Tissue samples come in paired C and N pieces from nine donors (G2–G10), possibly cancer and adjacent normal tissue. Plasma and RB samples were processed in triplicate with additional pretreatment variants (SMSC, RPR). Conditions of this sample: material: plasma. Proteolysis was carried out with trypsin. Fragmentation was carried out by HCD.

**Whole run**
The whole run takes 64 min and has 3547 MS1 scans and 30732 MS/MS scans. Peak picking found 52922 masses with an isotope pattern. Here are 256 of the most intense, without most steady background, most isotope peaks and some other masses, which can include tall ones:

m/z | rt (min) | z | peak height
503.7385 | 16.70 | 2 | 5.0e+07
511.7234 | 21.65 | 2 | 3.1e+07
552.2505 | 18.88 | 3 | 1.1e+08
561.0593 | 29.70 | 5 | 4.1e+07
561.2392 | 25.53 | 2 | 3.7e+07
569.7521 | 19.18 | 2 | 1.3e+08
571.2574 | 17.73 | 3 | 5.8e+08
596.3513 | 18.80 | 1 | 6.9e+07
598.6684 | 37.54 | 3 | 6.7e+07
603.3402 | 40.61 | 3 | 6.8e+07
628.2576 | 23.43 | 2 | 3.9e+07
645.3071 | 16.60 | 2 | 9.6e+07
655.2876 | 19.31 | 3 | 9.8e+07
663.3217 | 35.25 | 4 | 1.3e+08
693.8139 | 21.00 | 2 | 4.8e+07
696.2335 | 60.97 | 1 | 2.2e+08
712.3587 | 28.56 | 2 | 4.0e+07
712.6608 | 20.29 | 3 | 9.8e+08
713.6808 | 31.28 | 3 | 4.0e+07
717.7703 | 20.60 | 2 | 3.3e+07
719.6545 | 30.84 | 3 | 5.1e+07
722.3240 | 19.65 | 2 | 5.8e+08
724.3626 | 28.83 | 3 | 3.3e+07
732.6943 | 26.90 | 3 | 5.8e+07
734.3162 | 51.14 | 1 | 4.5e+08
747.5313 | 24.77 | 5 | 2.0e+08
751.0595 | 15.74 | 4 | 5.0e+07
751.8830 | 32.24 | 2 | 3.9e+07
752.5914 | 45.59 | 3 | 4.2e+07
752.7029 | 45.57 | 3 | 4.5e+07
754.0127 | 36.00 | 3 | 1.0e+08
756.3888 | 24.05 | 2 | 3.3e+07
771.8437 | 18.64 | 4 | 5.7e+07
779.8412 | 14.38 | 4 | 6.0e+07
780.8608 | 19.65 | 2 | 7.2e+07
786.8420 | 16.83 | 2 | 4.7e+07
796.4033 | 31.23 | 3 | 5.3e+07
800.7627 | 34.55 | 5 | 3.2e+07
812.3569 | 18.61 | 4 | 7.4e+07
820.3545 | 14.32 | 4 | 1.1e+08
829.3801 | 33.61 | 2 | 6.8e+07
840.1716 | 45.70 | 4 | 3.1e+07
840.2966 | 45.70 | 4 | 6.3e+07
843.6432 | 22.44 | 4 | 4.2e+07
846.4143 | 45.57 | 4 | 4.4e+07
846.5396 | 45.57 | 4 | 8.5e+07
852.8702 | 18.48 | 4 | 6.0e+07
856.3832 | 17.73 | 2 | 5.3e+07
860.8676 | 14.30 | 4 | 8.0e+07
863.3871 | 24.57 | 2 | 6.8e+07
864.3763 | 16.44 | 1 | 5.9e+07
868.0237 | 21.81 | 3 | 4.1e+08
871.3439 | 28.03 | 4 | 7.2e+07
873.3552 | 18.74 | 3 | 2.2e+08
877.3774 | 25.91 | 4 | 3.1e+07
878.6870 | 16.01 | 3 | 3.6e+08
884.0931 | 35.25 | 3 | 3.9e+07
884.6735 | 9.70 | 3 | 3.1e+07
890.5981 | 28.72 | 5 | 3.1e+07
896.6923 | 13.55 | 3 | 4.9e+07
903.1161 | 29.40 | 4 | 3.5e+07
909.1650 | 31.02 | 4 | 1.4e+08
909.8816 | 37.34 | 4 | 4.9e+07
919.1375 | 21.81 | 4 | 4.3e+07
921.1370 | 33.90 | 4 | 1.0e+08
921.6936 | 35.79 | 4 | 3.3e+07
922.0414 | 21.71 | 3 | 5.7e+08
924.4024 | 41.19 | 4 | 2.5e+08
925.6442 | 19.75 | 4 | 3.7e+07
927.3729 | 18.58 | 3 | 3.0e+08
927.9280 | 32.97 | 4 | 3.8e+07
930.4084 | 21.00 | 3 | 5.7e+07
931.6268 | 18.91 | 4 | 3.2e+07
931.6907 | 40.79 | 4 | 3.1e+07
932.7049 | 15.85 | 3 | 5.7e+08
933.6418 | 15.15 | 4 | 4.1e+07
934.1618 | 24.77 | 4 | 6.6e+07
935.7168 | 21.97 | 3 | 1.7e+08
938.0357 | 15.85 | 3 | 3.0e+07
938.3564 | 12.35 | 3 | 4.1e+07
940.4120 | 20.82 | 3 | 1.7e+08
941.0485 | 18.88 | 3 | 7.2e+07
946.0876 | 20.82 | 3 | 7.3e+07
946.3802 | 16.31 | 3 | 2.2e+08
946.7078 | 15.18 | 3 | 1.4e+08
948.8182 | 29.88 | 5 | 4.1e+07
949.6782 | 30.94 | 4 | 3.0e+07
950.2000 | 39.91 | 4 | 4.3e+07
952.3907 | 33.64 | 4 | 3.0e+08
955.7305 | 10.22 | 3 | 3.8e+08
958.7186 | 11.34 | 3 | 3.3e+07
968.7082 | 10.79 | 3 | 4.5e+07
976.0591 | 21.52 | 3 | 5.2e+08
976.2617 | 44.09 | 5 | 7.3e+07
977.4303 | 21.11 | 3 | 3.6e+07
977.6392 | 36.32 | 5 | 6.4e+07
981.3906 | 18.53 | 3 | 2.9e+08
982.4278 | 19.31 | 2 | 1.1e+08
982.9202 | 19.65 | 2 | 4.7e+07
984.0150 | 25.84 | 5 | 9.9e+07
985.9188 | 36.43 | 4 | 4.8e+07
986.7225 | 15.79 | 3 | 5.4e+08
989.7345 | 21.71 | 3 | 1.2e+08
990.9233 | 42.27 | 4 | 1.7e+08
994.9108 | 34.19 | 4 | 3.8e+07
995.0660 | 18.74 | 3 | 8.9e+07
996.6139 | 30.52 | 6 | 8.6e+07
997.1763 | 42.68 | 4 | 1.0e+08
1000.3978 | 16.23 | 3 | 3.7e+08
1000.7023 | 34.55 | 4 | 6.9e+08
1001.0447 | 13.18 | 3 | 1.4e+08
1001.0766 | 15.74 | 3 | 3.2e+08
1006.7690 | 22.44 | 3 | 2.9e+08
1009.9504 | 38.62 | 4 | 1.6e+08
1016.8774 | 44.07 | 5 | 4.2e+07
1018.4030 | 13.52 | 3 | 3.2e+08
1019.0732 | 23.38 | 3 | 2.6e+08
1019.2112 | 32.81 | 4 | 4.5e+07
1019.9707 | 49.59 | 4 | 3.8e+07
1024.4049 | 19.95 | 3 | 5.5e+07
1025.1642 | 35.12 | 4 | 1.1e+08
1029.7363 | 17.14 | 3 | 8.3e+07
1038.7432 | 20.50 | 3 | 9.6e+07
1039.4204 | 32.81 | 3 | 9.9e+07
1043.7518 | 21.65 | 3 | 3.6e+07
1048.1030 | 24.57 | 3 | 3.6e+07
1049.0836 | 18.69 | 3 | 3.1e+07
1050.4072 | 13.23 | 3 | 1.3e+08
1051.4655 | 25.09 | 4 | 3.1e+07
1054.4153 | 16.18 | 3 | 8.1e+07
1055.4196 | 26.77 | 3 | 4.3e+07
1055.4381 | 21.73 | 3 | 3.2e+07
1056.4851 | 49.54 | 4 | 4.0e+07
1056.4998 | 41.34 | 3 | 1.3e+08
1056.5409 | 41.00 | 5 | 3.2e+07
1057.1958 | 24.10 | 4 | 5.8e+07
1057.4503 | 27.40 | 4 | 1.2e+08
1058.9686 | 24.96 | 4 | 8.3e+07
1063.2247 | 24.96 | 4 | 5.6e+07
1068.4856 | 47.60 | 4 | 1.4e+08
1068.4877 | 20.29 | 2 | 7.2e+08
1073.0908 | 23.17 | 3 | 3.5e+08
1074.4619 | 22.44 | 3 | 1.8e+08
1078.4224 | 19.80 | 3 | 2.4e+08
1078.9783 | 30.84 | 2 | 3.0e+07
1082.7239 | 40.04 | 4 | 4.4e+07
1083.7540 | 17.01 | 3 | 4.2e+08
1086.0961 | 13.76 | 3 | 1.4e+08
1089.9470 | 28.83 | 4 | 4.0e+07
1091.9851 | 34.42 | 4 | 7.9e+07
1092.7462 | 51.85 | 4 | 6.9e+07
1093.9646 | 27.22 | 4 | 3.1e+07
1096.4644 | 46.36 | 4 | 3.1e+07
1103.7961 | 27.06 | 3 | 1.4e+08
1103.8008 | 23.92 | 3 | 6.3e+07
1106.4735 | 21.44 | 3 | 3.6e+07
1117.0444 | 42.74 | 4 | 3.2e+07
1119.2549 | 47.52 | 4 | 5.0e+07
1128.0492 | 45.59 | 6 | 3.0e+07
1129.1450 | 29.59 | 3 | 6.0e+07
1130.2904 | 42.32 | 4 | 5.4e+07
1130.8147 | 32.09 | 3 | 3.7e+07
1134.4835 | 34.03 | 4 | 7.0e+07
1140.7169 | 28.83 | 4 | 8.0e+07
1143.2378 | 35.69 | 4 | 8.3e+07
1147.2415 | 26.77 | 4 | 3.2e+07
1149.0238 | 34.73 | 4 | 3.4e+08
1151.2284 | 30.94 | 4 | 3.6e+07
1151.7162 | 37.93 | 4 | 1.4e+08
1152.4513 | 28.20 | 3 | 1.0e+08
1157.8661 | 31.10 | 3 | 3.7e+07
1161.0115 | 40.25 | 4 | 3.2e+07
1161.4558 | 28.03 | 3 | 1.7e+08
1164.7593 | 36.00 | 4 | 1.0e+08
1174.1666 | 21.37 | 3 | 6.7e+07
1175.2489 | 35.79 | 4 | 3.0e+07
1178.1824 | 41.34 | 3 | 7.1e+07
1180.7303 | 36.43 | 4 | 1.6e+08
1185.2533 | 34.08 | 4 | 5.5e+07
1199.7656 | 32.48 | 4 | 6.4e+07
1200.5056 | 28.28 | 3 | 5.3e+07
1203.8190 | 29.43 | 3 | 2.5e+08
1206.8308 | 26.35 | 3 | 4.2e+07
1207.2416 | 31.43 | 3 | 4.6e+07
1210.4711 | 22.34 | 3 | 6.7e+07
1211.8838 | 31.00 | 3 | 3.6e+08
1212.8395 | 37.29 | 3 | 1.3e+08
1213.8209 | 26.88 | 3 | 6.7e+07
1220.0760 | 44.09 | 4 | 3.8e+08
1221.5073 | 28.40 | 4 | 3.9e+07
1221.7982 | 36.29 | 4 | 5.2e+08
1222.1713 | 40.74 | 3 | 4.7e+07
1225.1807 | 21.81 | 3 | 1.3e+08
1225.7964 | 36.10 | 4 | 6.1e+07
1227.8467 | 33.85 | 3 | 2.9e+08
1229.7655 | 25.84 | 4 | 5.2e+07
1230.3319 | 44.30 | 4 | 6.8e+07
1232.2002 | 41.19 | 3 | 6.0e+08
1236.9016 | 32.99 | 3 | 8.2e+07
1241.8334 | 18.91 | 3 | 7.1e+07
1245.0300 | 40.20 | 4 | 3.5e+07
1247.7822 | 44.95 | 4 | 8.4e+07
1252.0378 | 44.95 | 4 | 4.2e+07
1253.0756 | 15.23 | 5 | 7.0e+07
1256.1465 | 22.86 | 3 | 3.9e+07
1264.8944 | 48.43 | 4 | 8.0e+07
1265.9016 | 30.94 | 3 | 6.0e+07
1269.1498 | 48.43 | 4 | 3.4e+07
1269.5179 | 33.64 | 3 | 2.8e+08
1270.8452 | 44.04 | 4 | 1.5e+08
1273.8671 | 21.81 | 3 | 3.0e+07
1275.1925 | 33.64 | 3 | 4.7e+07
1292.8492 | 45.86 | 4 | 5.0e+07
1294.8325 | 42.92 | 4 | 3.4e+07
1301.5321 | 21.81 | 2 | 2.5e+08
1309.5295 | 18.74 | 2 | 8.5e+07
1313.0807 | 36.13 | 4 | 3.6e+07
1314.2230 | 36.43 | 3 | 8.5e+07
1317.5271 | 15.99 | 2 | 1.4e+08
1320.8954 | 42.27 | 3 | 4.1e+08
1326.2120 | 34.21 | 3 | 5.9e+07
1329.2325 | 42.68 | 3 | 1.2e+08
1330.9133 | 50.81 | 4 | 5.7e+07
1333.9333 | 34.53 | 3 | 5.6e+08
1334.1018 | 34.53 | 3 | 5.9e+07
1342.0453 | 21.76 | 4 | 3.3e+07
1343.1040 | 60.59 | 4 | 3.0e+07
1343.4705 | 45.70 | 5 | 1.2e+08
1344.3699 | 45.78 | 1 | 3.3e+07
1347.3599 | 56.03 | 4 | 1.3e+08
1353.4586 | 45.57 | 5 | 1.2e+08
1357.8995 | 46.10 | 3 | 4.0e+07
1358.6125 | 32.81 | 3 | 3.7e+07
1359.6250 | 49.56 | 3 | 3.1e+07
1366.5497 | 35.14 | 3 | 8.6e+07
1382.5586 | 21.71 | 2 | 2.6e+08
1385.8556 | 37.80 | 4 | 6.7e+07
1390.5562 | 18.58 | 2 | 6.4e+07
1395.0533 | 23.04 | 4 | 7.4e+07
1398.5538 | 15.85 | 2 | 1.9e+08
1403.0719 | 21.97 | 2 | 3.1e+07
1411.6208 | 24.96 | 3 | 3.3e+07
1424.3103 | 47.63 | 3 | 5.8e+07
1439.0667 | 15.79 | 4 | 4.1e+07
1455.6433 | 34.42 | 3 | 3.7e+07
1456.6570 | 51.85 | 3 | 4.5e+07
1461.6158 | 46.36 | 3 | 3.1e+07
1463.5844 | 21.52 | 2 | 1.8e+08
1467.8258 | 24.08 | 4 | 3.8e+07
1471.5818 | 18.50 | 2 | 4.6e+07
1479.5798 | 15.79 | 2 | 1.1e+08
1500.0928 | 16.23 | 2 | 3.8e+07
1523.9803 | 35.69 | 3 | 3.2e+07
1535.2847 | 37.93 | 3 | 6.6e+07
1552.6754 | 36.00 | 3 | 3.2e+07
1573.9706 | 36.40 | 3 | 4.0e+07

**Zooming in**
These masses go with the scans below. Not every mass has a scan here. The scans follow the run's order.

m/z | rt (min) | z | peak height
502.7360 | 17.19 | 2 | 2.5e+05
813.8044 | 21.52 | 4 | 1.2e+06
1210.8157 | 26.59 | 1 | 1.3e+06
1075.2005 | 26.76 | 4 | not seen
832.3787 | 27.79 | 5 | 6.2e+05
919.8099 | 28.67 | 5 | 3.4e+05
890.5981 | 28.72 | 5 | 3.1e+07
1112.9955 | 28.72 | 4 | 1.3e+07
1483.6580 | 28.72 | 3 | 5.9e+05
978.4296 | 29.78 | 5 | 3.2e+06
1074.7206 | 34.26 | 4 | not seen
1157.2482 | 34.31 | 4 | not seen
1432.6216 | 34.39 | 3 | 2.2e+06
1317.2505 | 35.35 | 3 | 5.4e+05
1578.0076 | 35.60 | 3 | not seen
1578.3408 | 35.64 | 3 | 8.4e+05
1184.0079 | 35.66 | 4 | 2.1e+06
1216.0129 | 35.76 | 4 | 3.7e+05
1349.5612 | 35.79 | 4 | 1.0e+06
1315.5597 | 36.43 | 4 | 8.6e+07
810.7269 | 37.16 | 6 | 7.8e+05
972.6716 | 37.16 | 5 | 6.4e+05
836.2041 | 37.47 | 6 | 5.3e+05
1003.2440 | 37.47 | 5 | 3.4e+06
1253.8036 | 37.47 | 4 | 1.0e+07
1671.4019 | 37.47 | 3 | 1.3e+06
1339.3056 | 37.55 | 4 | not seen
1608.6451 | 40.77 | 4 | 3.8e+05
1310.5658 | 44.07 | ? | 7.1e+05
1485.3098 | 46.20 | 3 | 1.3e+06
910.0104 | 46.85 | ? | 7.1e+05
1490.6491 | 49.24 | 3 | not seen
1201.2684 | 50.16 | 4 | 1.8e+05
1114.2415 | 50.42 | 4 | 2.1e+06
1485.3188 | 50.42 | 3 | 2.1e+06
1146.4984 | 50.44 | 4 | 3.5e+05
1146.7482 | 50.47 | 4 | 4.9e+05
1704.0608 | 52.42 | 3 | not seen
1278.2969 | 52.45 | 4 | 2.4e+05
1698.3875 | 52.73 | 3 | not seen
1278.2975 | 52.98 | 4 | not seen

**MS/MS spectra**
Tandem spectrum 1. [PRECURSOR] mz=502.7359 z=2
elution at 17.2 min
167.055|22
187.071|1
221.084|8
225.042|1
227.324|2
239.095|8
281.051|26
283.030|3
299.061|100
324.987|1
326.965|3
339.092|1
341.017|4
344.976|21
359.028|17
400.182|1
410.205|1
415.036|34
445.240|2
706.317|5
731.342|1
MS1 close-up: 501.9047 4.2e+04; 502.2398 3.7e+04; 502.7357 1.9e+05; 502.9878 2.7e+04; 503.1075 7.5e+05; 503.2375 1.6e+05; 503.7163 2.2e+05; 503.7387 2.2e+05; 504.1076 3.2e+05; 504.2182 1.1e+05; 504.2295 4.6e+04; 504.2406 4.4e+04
Ion assignments: b4 (400.182)
Rank 1: VDNALQSGNS
Match probability: 0.60
Other contenders: something unlisted [0.40]

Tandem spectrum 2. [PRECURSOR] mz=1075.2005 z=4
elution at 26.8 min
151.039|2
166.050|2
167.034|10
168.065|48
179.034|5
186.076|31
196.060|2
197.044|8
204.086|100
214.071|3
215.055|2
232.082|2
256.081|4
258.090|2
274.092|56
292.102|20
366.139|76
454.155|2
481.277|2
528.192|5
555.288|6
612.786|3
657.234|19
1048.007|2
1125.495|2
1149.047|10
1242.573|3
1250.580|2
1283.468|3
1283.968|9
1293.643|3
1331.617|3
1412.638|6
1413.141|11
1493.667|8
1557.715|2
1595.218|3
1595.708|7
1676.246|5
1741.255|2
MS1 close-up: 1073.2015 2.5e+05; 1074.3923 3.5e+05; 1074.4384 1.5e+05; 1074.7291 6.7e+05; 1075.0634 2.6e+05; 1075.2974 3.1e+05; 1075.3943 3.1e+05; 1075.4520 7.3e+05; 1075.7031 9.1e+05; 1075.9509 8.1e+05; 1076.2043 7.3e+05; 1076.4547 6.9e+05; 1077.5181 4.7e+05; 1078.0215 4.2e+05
Ion assignments: none
Rank 1: no reliable match

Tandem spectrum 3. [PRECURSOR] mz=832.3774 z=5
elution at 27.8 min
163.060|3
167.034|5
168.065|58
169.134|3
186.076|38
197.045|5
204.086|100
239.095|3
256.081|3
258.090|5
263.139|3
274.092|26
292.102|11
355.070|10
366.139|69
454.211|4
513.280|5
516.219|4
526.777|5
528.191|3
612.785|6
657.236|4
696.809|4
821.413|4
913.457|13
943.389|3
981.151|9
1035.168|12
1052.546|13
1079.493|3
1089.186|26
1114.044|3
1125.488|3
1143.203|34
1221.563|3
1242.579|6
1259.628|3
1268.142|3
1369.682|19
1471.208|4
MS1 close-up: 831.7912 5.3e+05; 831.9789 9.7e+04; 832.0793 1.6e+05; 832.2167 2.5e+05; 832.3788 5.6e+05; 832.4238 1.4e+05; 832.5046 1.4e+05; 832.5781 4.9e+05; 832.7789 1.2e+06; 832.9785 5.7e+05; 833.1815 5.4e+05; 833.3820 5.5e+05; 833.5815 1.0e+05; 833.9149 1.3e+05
Ion assignments: none
Rank 1: not identified

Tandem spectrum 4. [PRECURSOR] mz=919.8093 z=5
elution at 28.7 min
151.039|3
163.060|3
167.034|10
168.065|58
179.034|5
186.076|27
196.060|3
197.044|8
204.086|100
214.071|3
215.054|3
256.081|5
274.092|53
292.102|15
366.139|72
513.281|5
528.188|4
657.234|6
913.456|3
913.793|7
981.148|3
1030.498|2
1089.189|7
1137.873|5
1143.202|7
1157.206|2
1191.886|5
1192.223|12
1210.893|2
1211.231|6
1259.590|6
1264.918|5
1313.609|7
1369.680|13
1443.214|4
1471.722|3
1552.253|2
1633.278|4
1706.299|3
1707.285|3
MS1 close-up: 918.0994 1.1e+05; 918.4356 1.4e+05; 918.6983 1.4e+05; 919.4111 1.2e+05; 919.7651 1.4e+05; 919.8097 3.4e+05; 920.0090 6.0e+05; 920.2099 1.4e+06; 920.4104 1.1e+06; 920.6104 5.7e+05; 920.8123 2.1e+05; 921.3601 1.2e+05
Ion assignments: none
Rank 1: not identified

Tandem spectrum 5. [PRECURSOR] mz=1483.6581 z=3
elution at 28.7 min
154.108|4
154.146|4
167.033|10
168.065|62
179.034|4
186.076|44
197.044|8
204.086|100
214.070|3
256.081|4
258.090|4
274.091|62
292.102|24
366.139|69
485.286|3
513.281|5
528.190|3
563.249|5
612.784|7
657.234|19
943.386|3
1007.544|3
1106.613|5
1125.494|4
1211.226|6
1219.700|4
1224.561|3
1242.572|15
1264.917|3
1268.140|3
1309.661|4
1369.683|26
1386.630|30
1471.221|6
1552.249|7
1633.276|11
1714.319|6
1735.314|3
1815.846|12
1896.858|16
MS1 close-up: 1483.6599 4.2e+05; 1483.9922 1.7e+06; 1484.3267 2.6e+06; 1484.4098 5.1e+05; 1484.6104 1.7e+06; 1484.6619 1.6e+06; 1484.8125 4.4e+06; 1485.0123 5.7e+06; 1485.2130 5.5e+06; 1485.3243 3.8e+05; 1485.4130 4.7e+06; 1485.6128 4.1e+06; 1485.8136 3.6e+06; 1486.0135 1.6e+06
Ion assignments: b4 (513.281), b8 (1007.544), b9 (1106.613), b10 (1219.700), a4 (485.286), HexNAc-2H2O (168.065), HexNAc-H2O (186.076), HexNAc (204.086), NeuAc-H2O (274.091), NeuAc (292.102), HexHexNAc (366.139), Hex2HexNAc (528.190), HexHexNAcNeuAc (657.234), Y0 2+ (1268.140), Y1 2+ (1369.683), Y2 2+ (1471.221), Y3 2+ (1552.249), Y4 2+ (1633.276), Y5 2+ (1714.319)
Rank 1: VYIHPFHLVIHN(HexNAc4Hex5NeuAc1)ESTC(cam)EQLAK
Match probability: 0.90
Other contenders: none found

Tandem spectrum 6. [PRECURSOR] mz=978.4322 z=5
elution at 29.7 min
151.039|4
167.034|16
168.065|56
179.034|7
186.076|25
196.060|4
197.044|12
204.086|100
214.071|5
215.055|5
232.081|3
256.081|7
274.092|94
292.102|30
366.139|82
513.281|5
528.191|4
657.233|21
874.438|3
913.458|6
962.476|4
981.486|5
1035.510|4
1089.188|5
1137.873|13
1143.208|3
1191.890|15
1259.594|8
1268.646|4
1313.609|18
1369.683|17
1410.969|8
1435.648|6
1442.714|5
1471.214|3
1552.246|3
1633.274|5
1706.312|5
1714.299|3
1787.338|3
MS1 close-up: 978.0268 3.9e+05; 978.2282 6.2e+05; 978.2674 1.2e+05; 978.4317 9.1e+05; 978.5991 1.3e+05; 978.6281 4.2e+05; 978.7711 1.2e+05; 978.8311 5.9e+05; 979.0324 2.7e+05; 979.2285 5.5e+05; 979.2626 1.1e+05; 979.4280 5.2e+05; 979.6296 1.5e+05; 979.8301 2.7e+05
Ion assignments: none
Rank 1: unassigned

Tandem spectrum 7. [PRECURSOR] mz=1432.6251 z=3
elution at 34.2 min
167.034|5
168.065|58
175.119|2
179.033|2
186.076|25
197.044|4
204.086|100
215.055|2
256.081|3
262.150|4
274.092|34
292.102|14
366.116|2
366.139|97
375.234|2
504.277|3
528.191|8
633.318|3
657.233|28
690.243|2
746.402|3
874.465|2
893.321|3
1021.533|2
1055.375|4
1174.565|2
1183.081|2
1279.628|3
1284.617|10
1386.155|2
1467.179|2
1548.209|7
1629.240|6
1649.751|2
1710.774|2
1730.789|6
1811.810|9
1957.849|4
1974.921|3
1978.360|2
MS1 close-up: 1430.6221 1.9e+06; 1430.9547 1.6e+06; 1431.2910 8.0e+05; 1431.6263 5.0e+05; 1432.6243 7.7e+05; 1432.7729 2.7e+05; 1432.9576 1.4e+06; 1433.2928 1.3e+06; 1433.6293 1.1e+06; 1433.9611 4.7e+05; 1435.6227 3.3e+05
Ion assignments: y1 (175.119), y2 (262.150), y3 (375.234), y4 (504.277), y5 (633.318), y6 (746.402), y7 (874.465), y8 (1021.533), y11 (1279.628), HexNAc-2H2O (168.065), HexNAc-H2O (186.076), HexNAc (204.086), HexHexNAc (366.139), Hex2HexNAc (528.191), Y0 2+ (1183.081), Y1 2+ (1284.617), Y2 2+ (1386.155), Y3 2+ (1467.179), Y4 2+ (1548.209), Y5 2+ (1629.240)
Rank 1: AALAAFNAQNNGSNFQLEEISR plus an N-glycan near 1931 Da; its composition is open
Match probability: 0.90
Other contenders: none found

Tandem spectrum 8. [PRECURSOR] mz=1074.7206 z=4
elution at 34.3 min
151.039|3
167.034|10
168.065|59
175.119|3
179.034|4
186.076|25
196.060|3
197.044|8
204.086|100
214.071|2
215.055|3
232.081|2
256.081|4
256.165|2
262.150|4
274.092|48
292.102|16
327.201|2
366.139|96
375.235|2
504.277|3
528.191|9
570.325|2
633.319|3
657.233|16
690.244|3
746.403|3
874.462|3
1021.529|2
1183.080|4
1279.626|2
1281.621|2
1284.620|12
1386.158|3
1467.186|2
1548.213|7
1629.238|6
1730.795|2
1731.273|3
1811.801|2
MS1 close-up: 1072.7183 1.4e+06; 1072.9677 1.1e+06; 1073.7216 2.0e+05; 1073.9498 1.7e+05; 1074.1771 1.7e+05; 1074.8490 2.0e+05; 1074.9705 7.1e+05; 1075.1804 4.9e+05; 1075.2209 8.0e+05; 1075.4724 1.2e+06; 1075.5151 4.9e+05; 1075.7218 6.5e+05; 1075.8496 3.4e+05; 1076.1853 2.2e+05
Ion assignments: y1 (175.119), y2 (262.150), y3 (375.235), y4 (504.277), y5 (633.319), y6 (746.403), y7 (874.462), y8 (1021.529), y11 (1279.626), b3 (256.165), b4 (327.201), HexNAc-2H2O (168.065), HexNAc-H2O (186.076), HexNAc (204.086), HexHexNAc (366.139), Hex2HexNAc (528.191), Y0 2+ (1183.080), Y1 2+ (1284.620), Y2 2+ (1386.158), Y3 2+ (1467.186), Y4 2+ (1548.213), Y5 2+ (1629.238)
Rank 1: AALAAFNAQNNGSNFQLEEISR, glycosylated (about 1931 Da of glycan, composition uncertain)
Match probability: 0.90
Other contenders: none found

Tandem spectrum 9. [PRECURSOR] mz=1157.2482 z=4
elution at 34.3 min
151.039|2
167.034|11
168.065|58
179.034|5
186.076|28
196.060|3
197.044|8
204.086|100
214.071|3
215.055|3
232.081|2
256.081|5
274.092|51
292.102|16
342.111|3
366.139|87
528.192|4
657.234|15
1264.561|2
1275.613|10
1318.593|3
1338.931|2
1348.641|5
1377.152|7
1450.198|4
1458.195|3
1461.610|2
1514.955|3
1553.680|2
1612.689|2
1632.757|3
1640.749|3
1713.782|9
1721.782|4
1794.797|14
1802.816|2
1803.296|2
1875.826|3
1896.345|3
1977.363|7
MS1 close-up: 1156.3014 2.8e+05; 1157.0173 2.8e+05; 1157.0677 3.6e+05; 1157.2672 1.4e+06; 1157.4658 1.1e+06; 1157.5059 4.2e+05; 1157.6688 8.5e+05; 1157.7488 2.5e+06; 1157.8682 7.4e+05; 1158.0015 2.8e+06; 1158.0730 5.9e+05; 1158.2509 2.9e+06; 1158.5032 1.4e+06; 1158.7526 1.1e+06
Ion assignments: none
Rank 1: no peptide assigned

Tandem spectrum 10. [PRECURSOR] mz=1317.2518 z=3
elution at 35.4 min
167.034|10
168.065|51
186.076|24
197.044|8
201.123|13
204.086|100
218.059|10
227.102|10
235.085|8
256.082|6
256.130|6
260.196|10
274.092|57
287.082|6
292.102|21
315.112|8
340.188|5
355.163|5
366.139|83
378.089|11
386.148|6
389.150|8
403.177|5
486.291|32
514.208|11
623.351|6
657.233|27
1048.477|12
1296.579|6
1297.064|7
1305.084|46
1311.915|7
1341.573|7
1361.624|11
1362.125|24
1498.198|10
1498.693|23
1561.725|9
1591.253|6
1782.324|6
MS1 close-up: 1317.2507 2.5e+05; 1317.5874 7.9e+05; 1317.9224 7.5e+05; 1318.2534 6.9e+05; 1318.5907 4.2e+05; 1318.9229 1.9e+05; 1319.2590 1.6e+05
Ion assignments: y2 (260.196), y4 (486.291), y5 (623.351), y14 (1561.725), y18 2+ (1048.477), y23 2+ (1305.084), y24 2+ (1361.624), y27 2+ (1498.198), y29 2+ (1591.253), b3 (389.150), b12 (1341.573), y23-NH3 2+ (1296.579), a2 (201.123), internal PGC(cam) (315.112), internal PEL (340.188), internal C(cam)GC(cam) (378.089), internal PGC(cam)A (386.148), internal PGC(cam)AQ (514.208), y24 2+ isotope (1362.125), y27 2+ isotope (1498.693)
Rank 1: DLC(cam)GC(cam)YSVSSVLPGC(cam)AQPWNHGETFTC(cam)TAAHPELK
Match probability: 0.90
Other contenders: none found

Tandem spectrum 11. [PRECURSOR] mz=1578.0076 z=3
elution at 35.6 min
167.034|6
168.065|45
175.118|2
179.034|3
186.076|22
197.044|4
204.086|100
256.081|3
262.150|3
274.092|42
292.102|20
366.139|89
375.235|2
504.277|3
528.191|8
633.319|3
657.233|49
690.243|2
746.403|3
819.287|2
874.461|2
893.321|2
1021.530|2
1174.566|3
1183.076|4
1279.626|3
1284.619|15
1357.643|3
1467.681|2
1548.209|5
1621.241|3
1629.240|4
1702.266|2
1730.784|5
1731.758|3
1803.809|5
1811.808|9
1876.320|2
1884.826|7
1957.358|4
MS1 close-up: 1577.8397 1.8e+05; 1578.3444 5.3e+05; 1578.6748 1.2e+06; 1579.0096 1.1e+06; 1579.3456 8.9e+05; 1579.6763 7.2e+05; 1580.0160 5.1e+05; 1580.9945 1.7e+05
Ion assignments: y1 (175.118), y2 (262.150), y3 (375.235), y4 (504.277), y5 (633.319), y6 (746.403), y7 (874.461), y8 (1021.530), y11 (1279.626), y16-NH3 (1803.809), HexNAc-2H2O (168.065), HexNAc-H2O (186.076), HexNAc (204.086), NeuAc-H2O (274.092), NeuAc (292.102), HexHexNAc (366.139), Hex2HexNAc (528.191), HexHexNAcNeuAc (657.233), Y0 2+ (1183.076), Y1 2+ (1284.619), Y4 2+ (1548.209), Y5 2+ (1629.240)
Rank 1: AALAAFNAQNNGSNFQLEEISR, glycosylated (about 2367 Da of glycan, composition uncertain)
Match probability: 0.90
Other contenders: none found

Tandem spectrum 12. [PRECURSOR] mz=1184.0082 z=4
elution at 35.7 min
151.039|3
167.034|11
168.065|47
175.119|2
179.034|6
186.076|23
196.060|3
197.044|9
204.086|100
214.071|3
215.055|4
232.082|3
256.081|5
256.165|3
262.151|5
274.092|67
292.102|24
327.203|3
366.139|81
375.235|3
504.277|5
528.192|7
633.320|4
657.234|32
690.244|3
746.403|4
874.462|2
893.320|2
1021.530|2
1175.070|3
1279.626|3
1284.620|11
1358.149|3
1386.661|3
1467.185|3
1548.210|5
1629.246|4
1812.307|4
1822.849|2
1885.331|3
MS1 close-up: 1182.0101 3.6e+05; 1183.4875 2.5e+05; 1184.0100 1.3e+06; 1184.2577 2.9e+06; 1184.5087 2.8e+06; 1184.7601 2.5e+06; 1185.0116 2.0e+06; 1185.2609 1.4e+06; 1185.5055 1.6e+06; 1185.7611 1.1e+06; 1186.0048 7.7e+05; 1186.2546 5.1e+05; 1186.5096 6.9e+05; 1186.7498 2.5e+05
Ion assignments: y1 (175.119), y2 (262.151), y3 (375.235), y4 (504.277), y5 (633.320), y6 (746.403), y7 (874.462), y8 (1021.530), y11 (1279.626), b3 (256.165), b4 (327.203), HexNAc-2H2O (168.065), HexNAc-H2O (186.076), HexNAc (204.086), NeuAc-H2O (274.092), NeuAc (292.102), HexHexNAc (366.139), Hex2HexNAc (528.192), HexHexNAcNeuAc (657.234), Y1 2+ (1284.620), Y3 2+ (1467.185), Y4 2+ (1548.210), Y5 2+ (1629.246)
Rank 1: AALAAFNAQNNGSNFQLEEISR carrying about 2368 Da of N-glycan of unsettled composition
Match probability: 0.90
Other contenders: none found

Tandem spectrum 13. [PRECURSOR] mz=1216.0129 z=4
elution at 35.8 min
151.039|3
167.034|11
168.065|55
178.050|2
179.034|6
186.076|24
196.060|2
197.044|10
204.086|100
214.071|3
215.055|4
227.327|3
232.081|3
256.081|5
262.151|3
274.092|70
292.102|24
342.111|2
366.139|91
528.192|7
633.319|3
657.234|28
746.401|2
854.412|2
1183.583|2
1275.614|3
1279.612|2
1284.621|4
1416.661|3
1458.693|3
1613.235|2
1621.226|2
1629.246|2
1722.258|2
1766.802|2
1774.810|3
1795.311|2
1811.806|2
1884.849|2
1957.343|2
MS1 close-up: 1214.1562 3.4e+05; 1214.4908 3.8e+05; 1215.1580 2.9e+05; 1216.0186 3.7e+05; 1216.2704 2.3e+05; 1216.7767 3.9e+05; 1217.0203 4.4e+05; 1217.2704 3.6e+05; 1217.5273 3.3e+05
Ion assignments: none
Rank 1: unidentified

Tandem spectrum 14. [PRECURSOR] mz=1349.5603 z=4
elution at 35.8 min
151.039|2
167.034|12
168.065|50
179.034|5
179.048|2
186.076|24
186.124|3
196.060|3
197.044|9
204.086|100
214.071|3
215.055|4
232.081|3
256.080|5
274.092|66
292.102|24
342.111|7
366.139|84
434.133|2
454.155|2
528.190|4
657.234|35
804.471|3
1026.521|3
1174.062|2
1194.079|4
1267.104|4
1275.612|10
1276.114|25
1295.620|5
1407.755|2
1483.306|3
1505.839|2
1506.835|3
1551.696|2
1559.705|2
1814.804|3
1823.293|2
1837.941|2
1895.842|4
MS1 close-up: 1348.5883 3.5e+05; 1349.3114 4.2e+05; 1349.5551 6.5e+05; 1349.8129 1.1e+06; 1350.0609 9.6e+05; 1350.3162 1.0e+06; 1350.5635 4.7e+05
Ion assignments: none
Rank 1: unidentified

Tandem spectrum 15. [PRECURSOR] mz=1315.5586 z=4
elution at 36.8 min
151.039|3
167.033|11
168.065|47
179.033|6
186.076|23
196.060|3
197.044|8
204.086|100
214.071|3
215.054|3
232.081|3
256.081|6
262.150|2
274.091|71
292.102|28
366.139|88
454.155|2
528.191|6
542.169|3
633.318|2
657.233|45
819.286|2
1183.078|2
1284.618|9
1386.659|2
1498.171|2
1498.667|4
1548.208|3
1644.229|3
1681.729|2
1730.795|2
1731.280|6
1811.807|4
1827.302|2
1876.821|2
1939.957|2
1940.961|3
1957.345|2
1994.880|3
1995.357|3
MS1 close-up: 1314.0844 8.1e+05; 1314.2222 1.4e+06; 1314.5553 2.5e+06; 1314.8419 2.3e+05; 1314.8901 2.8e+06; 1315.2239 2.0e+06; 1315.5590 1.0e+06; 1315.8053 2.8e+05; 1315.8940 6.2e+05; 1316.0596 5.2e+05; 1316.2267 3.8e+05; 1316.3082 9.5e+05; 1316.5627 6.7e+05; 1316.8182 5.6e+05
Ion assignments: none
Rank 1: unknown

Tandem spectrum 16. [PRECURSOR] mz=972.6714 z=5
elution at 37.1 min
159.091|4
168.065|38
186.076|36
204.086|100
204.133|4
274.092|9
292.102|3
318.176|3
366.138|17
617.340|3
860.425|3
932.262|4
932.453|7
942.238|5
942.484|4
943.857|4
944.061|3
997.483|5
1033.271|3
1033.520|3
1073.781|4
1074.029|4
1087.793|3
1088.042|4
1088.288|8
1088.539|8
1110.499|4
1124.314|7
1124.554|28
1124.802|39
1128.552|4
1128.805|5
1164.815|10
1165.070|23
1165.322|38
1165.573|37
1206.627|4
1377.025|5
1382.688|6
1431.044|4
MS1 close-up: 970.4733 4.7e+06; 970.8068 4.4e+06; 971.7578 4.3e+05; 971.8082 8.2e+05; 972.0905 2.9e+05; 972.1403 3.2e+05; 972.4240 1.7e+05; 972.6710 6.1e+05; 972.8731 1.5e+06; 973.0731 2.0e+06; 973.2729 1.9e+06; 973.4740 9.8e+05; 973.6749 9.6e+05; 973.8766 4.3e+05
Ion assignments: none
Rank 1: no reliable match

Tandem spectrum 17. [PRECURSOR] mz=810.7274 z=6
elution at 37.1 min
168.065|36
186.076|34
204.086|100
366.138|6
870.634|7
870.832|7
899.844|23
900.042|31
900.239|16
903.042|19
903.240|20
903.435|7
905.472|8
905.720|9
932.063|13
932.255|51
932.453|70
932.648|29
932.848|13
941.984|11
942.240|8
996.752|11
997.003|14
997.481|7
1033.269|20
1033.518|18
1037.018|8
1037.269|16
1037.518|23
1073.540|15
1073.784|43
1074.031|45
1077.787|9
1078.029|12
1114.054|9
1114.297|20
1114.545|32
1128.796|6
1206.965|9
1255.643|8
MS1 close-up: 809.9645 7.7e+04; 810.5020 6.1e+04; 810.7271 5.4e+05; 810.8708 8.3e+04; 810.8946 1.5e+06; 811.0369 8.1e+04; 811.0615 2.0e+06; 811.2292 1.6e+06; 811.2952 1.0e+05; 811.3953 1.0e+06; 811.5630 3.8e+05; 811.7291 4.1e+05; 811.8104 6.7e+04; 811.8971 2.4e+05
Ion assignments: none
Rank 1: no peptide assigned

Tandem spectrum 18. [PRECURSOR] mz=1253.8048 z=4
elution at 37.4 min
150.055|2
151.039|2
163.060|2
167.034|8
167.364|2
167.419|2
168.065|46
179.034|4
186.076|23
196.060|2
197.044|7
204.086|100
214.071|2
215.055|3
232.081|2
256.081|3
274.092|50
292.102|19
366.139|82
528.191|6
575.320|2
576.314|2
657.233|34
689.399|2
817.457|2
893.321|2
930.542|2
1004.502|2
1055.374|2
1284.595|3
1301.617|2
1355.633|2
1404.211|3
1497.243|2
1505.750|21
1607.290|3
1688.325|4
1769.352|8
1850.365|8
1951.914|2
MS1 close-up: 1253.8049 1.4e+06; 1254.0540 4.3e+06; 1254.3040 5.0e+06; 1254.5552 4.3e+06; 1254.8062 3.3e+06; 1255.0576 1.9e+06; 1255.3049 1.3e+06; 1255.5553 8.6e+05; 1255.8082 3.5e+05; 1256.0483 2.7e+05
Ion assignments: y6 (575.320), b5 (576.314), b6 (689.399), b7 (817.457), b8 (930.542), HexNAc-2H2O (168.065), HexNAc-H2O (186.076), HexNAc (204.086), NeuAc-H2O (274.092), NeuAc (292.102), HexHexNAc (366.139), Hex2HexNAc (528.191), HexHexNAcNeuAc (657.233), Y0 2+ (1404.211), Y1 2+ (1505.750), Y2 2+ (1607.290), Y3 2+ (1688.325), Y4 2+ (1769.352), Y5 2+ (1850.365)
Rank 1: LEPVHLQLQC(cam)MSQEQLAQVAAN(HexNAc4Hex5NeuAc2)ATK
Match probability: 0.90
Other contenders: none found

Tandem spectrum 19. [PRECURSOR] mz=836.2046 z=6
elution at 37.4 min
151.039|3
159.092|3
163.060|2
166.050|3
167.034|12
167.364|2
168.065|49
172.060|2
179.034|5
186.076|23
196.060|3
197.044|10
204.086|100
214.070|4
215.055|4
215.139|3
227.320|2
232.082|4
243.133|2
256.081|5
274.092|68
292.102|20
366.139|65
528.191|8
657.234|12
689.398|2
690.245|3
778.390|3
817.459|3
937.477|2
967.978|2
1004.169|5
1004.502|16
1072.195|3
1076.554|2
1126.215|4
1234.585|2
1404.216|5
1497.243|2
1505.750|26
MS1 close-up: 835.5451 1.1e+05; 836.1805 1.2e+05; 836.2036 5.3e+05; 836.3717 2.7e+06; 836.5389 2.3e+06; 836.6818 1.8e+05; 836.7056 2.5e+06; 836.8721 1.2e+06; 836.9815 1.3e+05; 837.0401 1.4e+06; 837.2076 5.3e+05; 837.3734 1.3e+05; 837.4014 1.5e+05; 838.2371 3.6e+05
Ion assignments: none
Rank 1: none found

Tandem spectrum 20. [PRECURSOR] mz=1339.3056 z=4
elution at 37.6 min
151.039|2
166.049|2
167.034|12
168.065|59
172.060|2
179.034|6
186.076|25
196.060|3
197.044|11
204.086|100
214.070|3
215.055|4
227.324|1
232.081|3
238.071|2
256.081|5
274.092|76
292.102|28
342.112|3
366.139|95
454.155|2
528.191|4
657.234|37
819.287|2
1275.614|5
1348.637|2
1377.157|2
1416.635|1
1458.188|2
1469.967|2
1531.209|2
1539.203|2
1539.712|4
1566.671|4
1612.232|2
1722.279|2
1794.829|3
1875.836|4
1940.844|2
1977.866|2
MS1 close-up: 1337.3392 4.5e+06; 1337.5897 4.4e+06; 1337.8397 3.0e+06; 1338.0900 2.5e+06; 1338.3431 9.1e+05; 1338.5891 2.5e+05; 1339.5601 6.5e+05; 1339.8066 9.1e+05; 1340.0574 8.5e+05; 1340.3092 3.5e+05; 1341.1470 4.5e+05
Ion assignments: none
Rank 1: no reliable match

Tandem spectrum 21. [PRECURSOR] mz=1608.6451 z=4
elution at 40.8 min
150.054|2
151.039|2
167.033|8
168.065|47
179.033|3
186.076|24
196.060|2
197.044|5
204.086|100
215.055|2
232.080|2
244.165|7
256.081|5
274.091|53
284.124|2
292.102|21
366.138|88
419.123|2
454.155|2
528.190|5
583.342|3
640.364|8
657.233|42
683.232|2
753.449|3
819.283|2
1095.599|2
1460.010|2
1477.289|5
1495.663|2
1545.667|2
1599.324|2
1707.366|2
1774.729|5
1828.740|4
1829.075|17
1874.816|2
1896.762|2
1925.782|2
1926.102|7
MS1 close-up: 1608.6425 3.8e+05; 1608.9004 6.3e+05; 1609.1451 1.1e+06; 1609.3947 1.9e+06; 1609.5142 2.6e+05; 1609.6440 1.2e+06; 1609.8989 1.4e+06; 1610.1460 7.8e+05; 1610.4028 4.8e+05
Ion assignments: none
Rank 1: no peptide assigned

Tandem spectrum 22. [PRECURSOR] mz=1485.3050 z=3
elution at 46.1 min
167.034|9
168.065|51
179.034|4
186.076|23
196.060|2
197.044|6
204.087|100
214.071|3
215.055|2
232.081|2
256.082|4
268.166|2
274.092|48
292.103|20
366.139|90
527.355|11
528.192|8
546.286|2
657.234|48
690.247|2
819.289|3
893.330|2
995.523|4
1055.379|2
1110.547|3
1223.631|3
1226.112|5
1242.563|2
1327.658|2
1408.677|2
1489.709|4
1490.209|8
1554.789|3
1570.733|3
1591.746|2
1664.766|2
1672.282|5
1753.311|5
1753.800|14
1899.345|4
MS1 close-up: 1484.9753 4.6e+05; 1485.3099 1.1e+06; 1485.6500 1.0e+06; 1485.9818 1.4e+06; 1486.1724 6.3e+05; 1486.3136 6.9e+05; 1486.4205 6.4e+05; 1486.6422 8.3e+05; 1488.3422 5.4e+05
Ion assignments: y5 (527.355), y9 (995.523), y10 (1110.547), y11 (1223.631), y14 (1554.789), HexNAc-2H2O (168.065), HexNAc-H2O (186.076), HexNAc (204.087), NeuAc-H2O (274.092), NeuAc (292.103), HexHexNAc (366.139), Hex2HexNAc (528.192), HexHexNAcNeuAc (657.234), Y1 2+ (1226.112), Y2 2+ (1327.658), Y3 2+ (1408.677), Y4 2+ (1489.709), Y5 2+ (1570.733), internal PGI (268.166), Y4 2+ isotope (1490.209)
Rank 1: AFITN(HexNAc4Hex5NeuAc2)FSMIIDGM(ox)TYPGIIK via the M+1 peak
Match probability: 0.90
Other contenders: none found

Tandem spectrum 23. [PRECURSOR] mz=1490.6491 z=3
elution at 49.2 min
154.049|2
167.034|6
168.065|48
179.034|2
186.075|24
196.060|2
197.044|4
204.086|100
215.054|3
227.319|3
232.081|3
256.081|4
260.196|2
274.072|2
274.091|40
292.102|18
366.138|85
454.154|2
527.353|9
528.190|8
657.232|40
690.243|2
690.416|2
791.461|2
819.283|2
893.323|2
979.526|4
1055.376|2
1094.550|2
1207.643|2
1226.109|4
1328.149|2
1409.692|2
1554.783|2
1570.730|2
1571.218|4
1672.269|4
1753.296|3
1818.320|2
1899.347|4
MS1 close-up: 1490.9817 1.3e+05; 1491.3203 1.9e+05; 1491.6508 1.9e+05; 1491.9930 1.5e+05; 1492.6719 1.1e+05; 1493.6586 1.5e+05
Ion assignments: y2 (260.196), y5 (527.353), y6 (690.416), y7 (791.461), y9 (979.526), y10 (1094.550), y11 (1207.643), y14 (1554.783), HexNAc-2H2O (168.065), HexNAc-H2O (186.075), HexNAc (204.086), NeuAc-H2O (274.091), NeuAc (292.102), HexHexNAc (366.138), Hex2HexNAc (528.190), HexHexNAcNeuAc (657.232), Y1 2+ (1226.109), Y5 2+ (1570.730)
Rank 1: AFITNFSM(ox)IIDGMTYPGIIK carrying about 2222 Da of N-glycan of unsettled composition
Match probability: 0.90
Other contenders: none found

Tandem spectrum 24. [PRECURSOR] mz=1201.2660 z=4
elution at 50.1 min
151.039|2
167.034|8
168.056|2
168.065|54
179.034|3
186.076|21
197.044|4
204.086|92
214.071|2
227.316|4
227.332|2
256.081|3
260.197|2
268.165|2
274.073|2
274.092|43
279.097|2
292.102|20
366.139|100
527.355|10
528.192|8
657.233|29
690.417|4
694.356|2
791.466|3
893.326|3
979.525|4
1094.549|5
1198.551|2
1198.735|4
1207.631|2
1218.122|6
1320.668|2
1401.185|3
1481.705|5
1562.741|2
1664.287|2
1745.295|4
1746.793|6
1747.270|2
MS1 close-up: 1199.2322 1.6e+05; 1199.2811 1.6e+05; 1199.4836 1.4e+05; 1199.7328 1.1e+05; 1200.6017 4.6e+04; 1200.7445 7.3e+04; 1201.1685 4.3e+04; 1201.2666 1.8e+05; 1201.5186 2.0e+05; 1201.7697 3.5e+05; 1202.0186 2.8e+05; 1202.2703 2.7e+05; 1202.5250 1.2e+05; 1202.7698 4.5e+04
Ion assignments: y2 (260.197), y5 (527.355), y6 (690.417), y7 (791.466), y9 (979.525), y10 (1094.549), y11 (1207.631), b6 (694.356), HexNAc-2H2O (168.065), HexNAc-H2O (186.076), HexNAc (204.086), NeuAc-H2O (274.092), NeuAc (292.102), HexHexNAc (366.139), Hex2HexNAc (528.192), HexHexNAcNeuAc (657.233), Y1 2+ (1218.122), Y4 2+ (1481.705), Y5 2+ (1562.741), internal PGI (268.165)
Rank 1: AFITN(HexNAc5Hex6NeuAc2)FSMIIDGMTYPGIIK
Match probability: 0.90
Other contenders: none found

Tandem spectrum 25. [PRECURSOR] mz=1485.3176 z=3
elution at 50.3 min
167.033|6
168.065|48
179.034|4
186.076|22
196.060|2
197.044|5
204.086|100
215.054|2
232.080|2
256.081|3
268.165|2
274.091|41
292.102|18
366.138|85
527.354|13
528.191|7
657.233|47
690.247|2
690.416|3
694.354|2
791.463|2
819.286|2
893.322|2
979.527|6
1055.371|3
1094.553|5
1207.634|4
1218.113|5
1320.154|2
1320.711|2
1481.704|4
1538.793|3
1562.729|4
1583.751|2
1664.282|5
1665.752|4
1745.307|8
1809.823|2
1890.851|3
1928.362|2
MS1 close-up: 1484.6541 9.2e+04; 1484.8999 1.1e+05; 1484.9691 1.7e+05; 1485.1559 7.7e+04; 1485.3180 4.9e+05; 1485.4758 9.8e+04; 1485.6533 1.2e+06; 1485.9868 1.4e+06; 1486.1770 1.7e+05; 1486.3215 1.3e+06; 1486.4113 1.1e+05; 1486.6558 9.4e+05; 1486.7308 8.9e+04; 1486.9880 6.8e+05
Ion assignments: y5 (527.354), y6 (690.416), y7 (791.463), y9 (979.527), y10 (1094.553), y11 (1207.634), y12 (1320.711), y14 (1538.793), b6 (694.354), HexNAc-2H2O (168.065), HexNAc-H2O (186.076), HexNAc (204.086), NeuAc-H2O (274.091), NeuAc (292.102), HexHexNAc (366.138), Hex2HexNAc (528.191), HexHexNAcNeuAc (657.233), Y1 2+ (1218.113), Y4 2+ (1481.704), Y5 2+ (1562.729), internal PGI (268.165)
Rank 1: AFITNFSMIIDGMTYPGIIK, glycosylated (about 2222 Da of glycan, composition uncertain)
Match probability: 0.90
Other contenders: none found

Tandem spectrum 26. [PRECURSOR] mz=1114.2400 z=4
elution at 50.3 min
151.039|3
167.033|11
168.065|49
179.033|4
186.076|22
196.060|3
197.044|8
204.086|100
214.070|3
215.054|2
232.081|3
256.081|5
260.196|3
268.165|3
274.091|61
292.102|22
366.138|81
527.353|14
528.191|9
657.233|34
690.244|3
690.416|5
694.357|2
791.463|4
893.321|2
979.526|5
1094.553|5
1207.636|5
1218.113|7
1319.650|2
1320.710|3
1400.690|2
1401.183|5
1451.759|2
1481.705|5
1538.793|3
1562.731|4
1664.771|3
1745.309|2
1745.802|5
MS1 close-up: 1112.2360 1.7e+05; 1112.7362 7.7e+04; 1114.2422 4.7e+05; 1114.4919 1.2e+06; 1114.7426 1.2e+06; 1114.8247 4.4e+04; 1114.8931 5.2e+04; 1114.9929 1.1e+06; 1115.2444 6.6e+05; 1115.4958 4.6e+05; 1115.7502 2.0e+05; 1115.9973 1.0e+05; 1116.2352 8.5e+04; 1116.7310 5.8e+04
Ion assignments: y2 (260.196), y5 (527.353), y6 (690.416), y7 (791.463), y9 (979.526), y10 (1094.553), y11 (1207.636), y12 (1320.710), y13 (1451.759), y14 (1538.793), b6 (694.357), HexNAc-2H2O (168.065), HexNAc-H2O (186.076), HexNAc (204.086), NeuAc-H2O (274.091), NeuAc (292.102), HexHexNAc (366.138), Hex2HexNAc (528.191), HexHexNAcNeuAc (657.233), Y1 2+ (1218.113), Y2 2+ (1319.650), Y3 2+ (1400.690), Y4 2+ (1481.705), Y5 2+ (1562.731), internal PGI (268.165), Y3 2+ isotope (1401.183)
Rank 1: AFITNFSMIIDGMTYPGIIK with an N-glycan of about 2222 Da, composition not settled
Match probability: 0.90
Other contenders: none found

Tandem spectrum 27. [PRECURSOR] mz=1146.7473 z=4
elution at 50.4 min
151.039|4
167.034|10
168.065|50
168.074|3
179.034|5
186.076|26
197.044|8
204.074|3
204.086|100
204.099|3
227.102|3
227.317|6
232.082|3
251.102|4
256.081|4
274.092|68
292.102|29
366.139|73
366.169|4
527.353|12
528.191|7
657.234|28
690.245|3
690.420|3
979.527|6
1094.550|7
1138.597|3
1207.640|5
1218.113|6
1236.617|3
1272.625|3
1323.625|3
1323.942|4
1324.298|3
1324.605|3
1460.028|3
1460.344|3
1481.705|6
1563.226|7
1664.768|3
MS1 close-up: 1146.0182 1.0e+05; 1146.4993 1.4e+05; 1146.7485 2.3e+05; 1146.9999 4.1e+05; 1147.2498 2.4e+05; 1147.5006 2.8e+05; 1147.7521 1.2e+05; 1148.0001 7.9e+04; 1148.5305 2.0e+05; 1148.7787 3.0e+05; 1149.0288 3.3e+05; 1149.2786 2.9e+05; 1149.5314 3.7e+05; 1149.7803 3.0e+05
Ion assignments: y5 (527.353), y6 (690.420), y9 (979.527), y10 (1094.550), y11 (1207.640), b10 (1138.597), HexNAc-2H2O (168.065), HexNAc-H2O (186.076), HexNAc (204.086), NeuAc-H2O (274.092), NeuAc (292.102), HexHexNAc (366.139), Hex2HexNAc (528.191), HexHexNAcNeuAc (657.234), Y1 2+ (1218.113), Y4 2+ (1481.705)
Rank 1: AFITN(HexNAc4Hex5Fuc1NeuAc2)FSMIIDGMTYPGIIK via the M+1 peak
Match probability: 0.90
Other contenders: none found

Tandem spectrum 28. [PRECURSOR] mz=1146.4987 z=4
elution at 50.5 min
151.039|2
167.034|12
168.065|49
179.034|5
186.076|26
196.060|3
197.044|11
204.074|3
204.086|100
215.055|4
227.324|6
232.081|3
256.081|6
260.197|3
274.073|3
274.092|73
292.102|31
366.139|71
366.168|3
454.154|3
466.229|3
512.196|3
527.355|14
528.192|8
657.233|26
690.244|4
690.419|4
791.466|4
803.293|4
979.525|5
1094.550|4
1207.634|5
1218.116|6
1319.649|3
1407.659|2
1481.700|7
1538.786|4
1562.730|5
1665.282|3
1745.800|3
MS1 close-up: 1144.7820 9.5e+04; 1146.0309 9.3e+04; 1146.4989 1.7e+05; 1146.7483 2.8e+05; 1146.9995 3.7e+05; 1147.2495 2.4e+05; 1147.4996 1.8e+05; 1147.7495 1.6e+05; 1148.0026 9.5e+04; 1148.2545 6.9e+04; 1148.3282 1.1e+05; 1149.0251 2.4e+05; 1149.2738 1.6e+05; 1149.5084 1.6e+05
Ion assignments: y2 (260.197), y5 (527.355), y6 (690.419), y7 (791.466), y9 (979.525), y10 (1094.550), y11 (1207.634), y14 (1538.786), HexNAc-2H2O (168.065), HexNAc-H2O (186.076), HexNAc (204.086), NeuAc-H2O (274.092), NeuAc (292.102), HexHexNAc (366.139), HexHexNAcFuc (512.196), Hex2HexNAc (528.192), HexHexNAcNeuAc (657.233), Y1 2+ (1218.116), Y2 2+ (1319.649), Y4 2+ (1481.700), Y5 2+ (1562.730)
Rank 1: AFITN(HexNAc4Hex5Fuc1NeuAc2)FSMIIDGMTYPGIIK
Match probability: 0.90
Other contenders: none found

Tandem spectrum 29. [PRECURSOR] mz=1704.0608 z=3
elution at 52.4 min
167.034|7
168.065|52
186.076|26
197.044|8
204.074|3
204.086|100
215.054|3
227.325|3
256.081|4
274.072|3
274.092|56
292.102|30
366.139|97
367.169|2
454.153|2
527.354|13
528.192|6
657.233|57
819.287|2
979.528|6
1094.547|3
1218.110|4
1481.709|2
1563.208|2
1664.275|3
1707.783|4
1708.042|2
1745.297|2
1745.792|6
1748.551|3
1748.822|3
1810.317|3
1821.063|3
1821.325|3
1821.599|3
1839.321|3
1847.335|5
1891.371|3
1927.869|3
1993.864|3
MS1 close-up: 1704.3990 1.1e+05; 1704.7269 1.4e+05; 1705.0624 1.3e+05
Ion assignments: none
Rank 1: no reliable match

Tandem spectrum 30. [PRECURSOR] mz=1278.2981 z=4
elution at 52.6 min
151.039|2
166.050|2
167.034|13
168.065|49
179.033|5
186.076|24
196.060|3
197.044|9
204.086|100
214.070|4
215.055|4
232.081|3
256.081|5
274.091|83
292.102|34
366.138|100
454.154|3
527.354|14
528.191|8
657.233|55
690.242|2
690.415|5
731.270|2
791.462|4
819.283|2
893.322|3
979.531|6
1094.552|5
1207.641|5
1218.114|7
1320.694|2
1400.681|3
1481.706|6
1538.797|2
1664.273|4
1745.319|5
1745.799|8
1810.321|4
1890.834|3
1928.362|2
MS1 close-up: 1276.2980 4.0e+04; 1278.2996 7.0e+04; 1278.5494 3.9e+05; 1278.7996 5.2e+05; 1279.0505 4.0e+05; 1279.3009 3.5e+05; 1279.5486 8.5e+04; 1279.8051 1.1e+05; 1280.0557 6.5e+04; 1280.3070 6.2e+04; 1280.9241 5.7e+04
Ion assignments: y5 (527.354), y6 (690.415), y7 (791.462), y9 (979.531), y10 (1094.552), y11 (1207.641), y14 (1538.797), HexNAc-2H2O (168.065), HexNAc-H2O (186.076), HexNAc (204.086), NeuAc-H2O (274.091), NeuAc (292.102), HexHexNAc (366.138), Hex2HexNAc (528.191), HexHexNAcNeuAc (657.233), Y1 2+ (1218.114), Y3 2+ (1400.681), Y4 2+ (1481.706)
Rank 1: AFITNFSMIIDGMTYPGIIK carrying about 2878 Da of N-glycan of unsettled composition
Match probability: 0.90
Other contenders: none found

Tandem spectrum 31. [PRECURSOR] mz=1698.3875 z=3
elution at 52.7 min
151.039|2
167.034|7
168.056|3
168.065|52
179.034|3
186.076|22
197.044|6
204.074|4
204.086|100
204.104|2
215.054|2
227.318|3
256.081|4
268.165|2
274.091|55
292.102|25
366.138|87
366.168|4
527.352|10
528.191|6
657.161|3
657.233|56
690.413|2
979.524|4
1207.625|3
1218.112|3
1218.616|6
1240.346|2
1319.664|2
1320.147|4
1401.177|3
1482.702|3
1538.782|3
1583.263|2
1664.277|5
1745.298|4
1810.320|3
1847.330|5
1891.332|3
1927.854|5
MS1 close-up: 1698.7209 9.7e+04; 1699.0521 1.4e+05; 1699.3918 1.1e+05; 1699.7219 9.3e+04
Ion assignments: none
Rank 1: none found

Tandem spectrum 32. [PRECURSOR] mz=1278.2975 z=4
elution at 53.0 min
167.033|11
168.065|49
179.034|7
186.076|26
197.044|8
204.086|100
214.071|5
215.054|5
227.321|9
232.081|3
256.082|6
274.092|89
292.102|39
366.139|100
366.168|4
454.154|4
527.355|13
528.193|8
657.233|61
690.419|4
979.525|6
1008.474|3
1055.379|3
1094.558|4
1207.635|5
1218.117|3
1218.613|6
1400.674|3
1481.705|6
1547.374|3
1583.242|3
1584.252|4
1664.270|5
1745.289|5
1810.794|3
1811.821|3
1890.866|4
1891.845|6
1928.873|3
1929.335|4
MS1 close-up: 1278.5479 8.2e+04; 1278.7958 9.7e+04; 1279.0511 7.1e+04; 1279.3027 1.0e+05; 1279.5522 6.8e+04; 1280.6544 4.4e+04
Ion assignments: y5 (527.355), y6 (690.419), y9 (979.525), y10 (1094.558), y11 (1207.635), b9-NH3 (1008.474), HexNAc-2H2O (168.065), HexNAc-H2O (186.076), HexNAc (204.086), NeuAc-H2O (274.092), NeuAc (292.102), HexHexNAc (366.139), Hex2HexNAc (528.193), HexHexNAcNeuAc (657.233), Y1 2+ (1218.117), Y3 2+ (1400.674), Y4 2+ (1481.705), Y1 2+ isotope (1218.613)
Rank 1: AFITNFSMIIDGMTYPGIIK, glycosylated (about 2878 Da of glycan, composition uncertain)
Match probability: 0.90
Other contenders: none found

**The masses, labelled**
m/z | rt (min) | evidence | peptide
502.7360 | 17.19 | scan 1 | VDNALQSGNS (uncertain)
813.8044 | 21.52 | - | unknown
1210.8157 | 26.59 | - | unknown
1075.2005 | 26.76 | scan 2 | unknown
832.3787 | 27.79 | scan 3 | unknown
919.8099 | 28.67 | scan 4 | unknown
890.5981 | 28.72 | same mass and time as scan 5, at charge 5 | VYIHPFHLVIHN(HexNAc4Hex5NeuAc1)ESTC(cam)EQLAK
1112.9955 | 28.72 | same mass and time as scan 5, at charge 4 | VYIHPFHLVIHN(HexNAc4Hex5NeuAc1)ESTC(cam)EQLAK
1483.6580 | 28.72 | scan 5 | VYIHPFHLVIHN(HexNAc4Hex5NeuAc1)ESTC(cam)EQLAK
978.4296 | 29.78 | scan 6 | unknown
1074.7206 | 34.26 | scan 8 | AALAAFNAQNNGSNFQLEEISR carrying about 1931 Da of N-glycan of unsettled composition
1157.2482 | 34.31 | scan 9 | unknown
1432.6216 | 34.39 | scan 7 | AALAAFNAQNNGSNFQLEEISR plus an N-glycan near 1931 Da; its composition is open
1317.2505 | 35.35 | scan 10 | DLC(cam)GC(cam)YSVSSVLPGC(cam)AQPWNHGETFTC(cam)TAAHPELK
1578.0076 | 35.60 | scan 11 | AALAAFNAQNNGSNFQLEEISR with an N-glycan of about 2367 Da, composition not settled
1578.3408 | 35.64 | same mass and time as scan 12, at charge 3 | AALAAFNAQNNGSNFQLEEISR with an N-glycan of about 2368 Da, composition not settled
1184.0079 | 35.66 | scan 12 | AALAAFNAQNNGSNFQLEEISR plus an N-glycan near 2368 Da; its composition is open
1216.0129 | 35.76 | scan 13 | unknown
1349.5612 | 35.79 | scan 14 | unknown
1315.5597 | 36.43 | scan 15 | unknown
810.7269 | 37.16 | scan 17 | unknown
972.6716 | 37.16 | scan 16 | unknown
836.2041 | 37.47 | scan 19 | unknown
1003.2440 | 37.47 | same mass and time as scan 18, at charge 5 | LEPVHLQLQC(cam)MSQEQLAQVAAN(HexNAc4Hex5NeuAc2)ATK
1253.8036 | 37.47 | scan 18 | LEPVHLQLQC(cam)MSQEQLAQVAAN(HexNAc4Hex5NeuAc2)ATK
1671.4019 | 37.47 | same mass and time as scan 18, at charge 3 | LEPVHLQLQC(cam)MSQEQLAQVAAN(HexNAc4Hex5NeuAc2)ATK
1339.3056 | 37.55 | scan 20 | unknown
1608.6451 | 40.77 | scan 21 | unknown
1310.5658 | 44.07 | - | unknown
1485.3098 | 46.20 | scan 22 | AFITN(HexNAc4Hex5NeuAc2)FSMIIDGM(ox)TYPGIIK via the M+1 peak
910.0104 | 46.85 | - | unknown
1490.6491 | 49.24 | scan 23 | AFITNFSM(ox)IIDGMTYPGIIK plus an N-glycan near 2222 Da; its composition is open
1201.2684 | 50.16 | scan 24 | AFITN(HexNAc5Hex6NeuAc2)FSMIIDGMTYPGIIK
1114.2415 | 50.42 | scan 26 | AFITNFSMIIDGMTYPGIIK, glycosylated (about 2222 Da of glycan, composition uncertain)
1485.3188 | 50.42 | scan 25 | AFITNFSMIIDGMTYPGIIK plus an N-glycan near 2222 Da; its composition is open
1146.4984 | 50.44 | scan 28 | AFITN(HexNAc4Hex5Fuc1NeuAc2)FSMIIDGMTYPGIIK
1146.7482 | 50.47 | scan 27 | AFITN(HexNAc4Hex5Fuc1NeuAc2)FSMIIDGMTYPGIIK via the M+1 peak
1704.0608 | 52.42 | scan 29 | unknown
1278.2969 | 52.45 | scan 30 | AFITNFSMIIDGMTYPGIIK with an N-glycan of about 2878 Da, composition not settled
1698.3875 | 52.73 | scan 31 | unknown
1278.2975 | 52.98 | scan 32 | AFITNFSMIIDGMTYPGIIK, glycosylated (about 2878 Da of glycan, composition uncertain)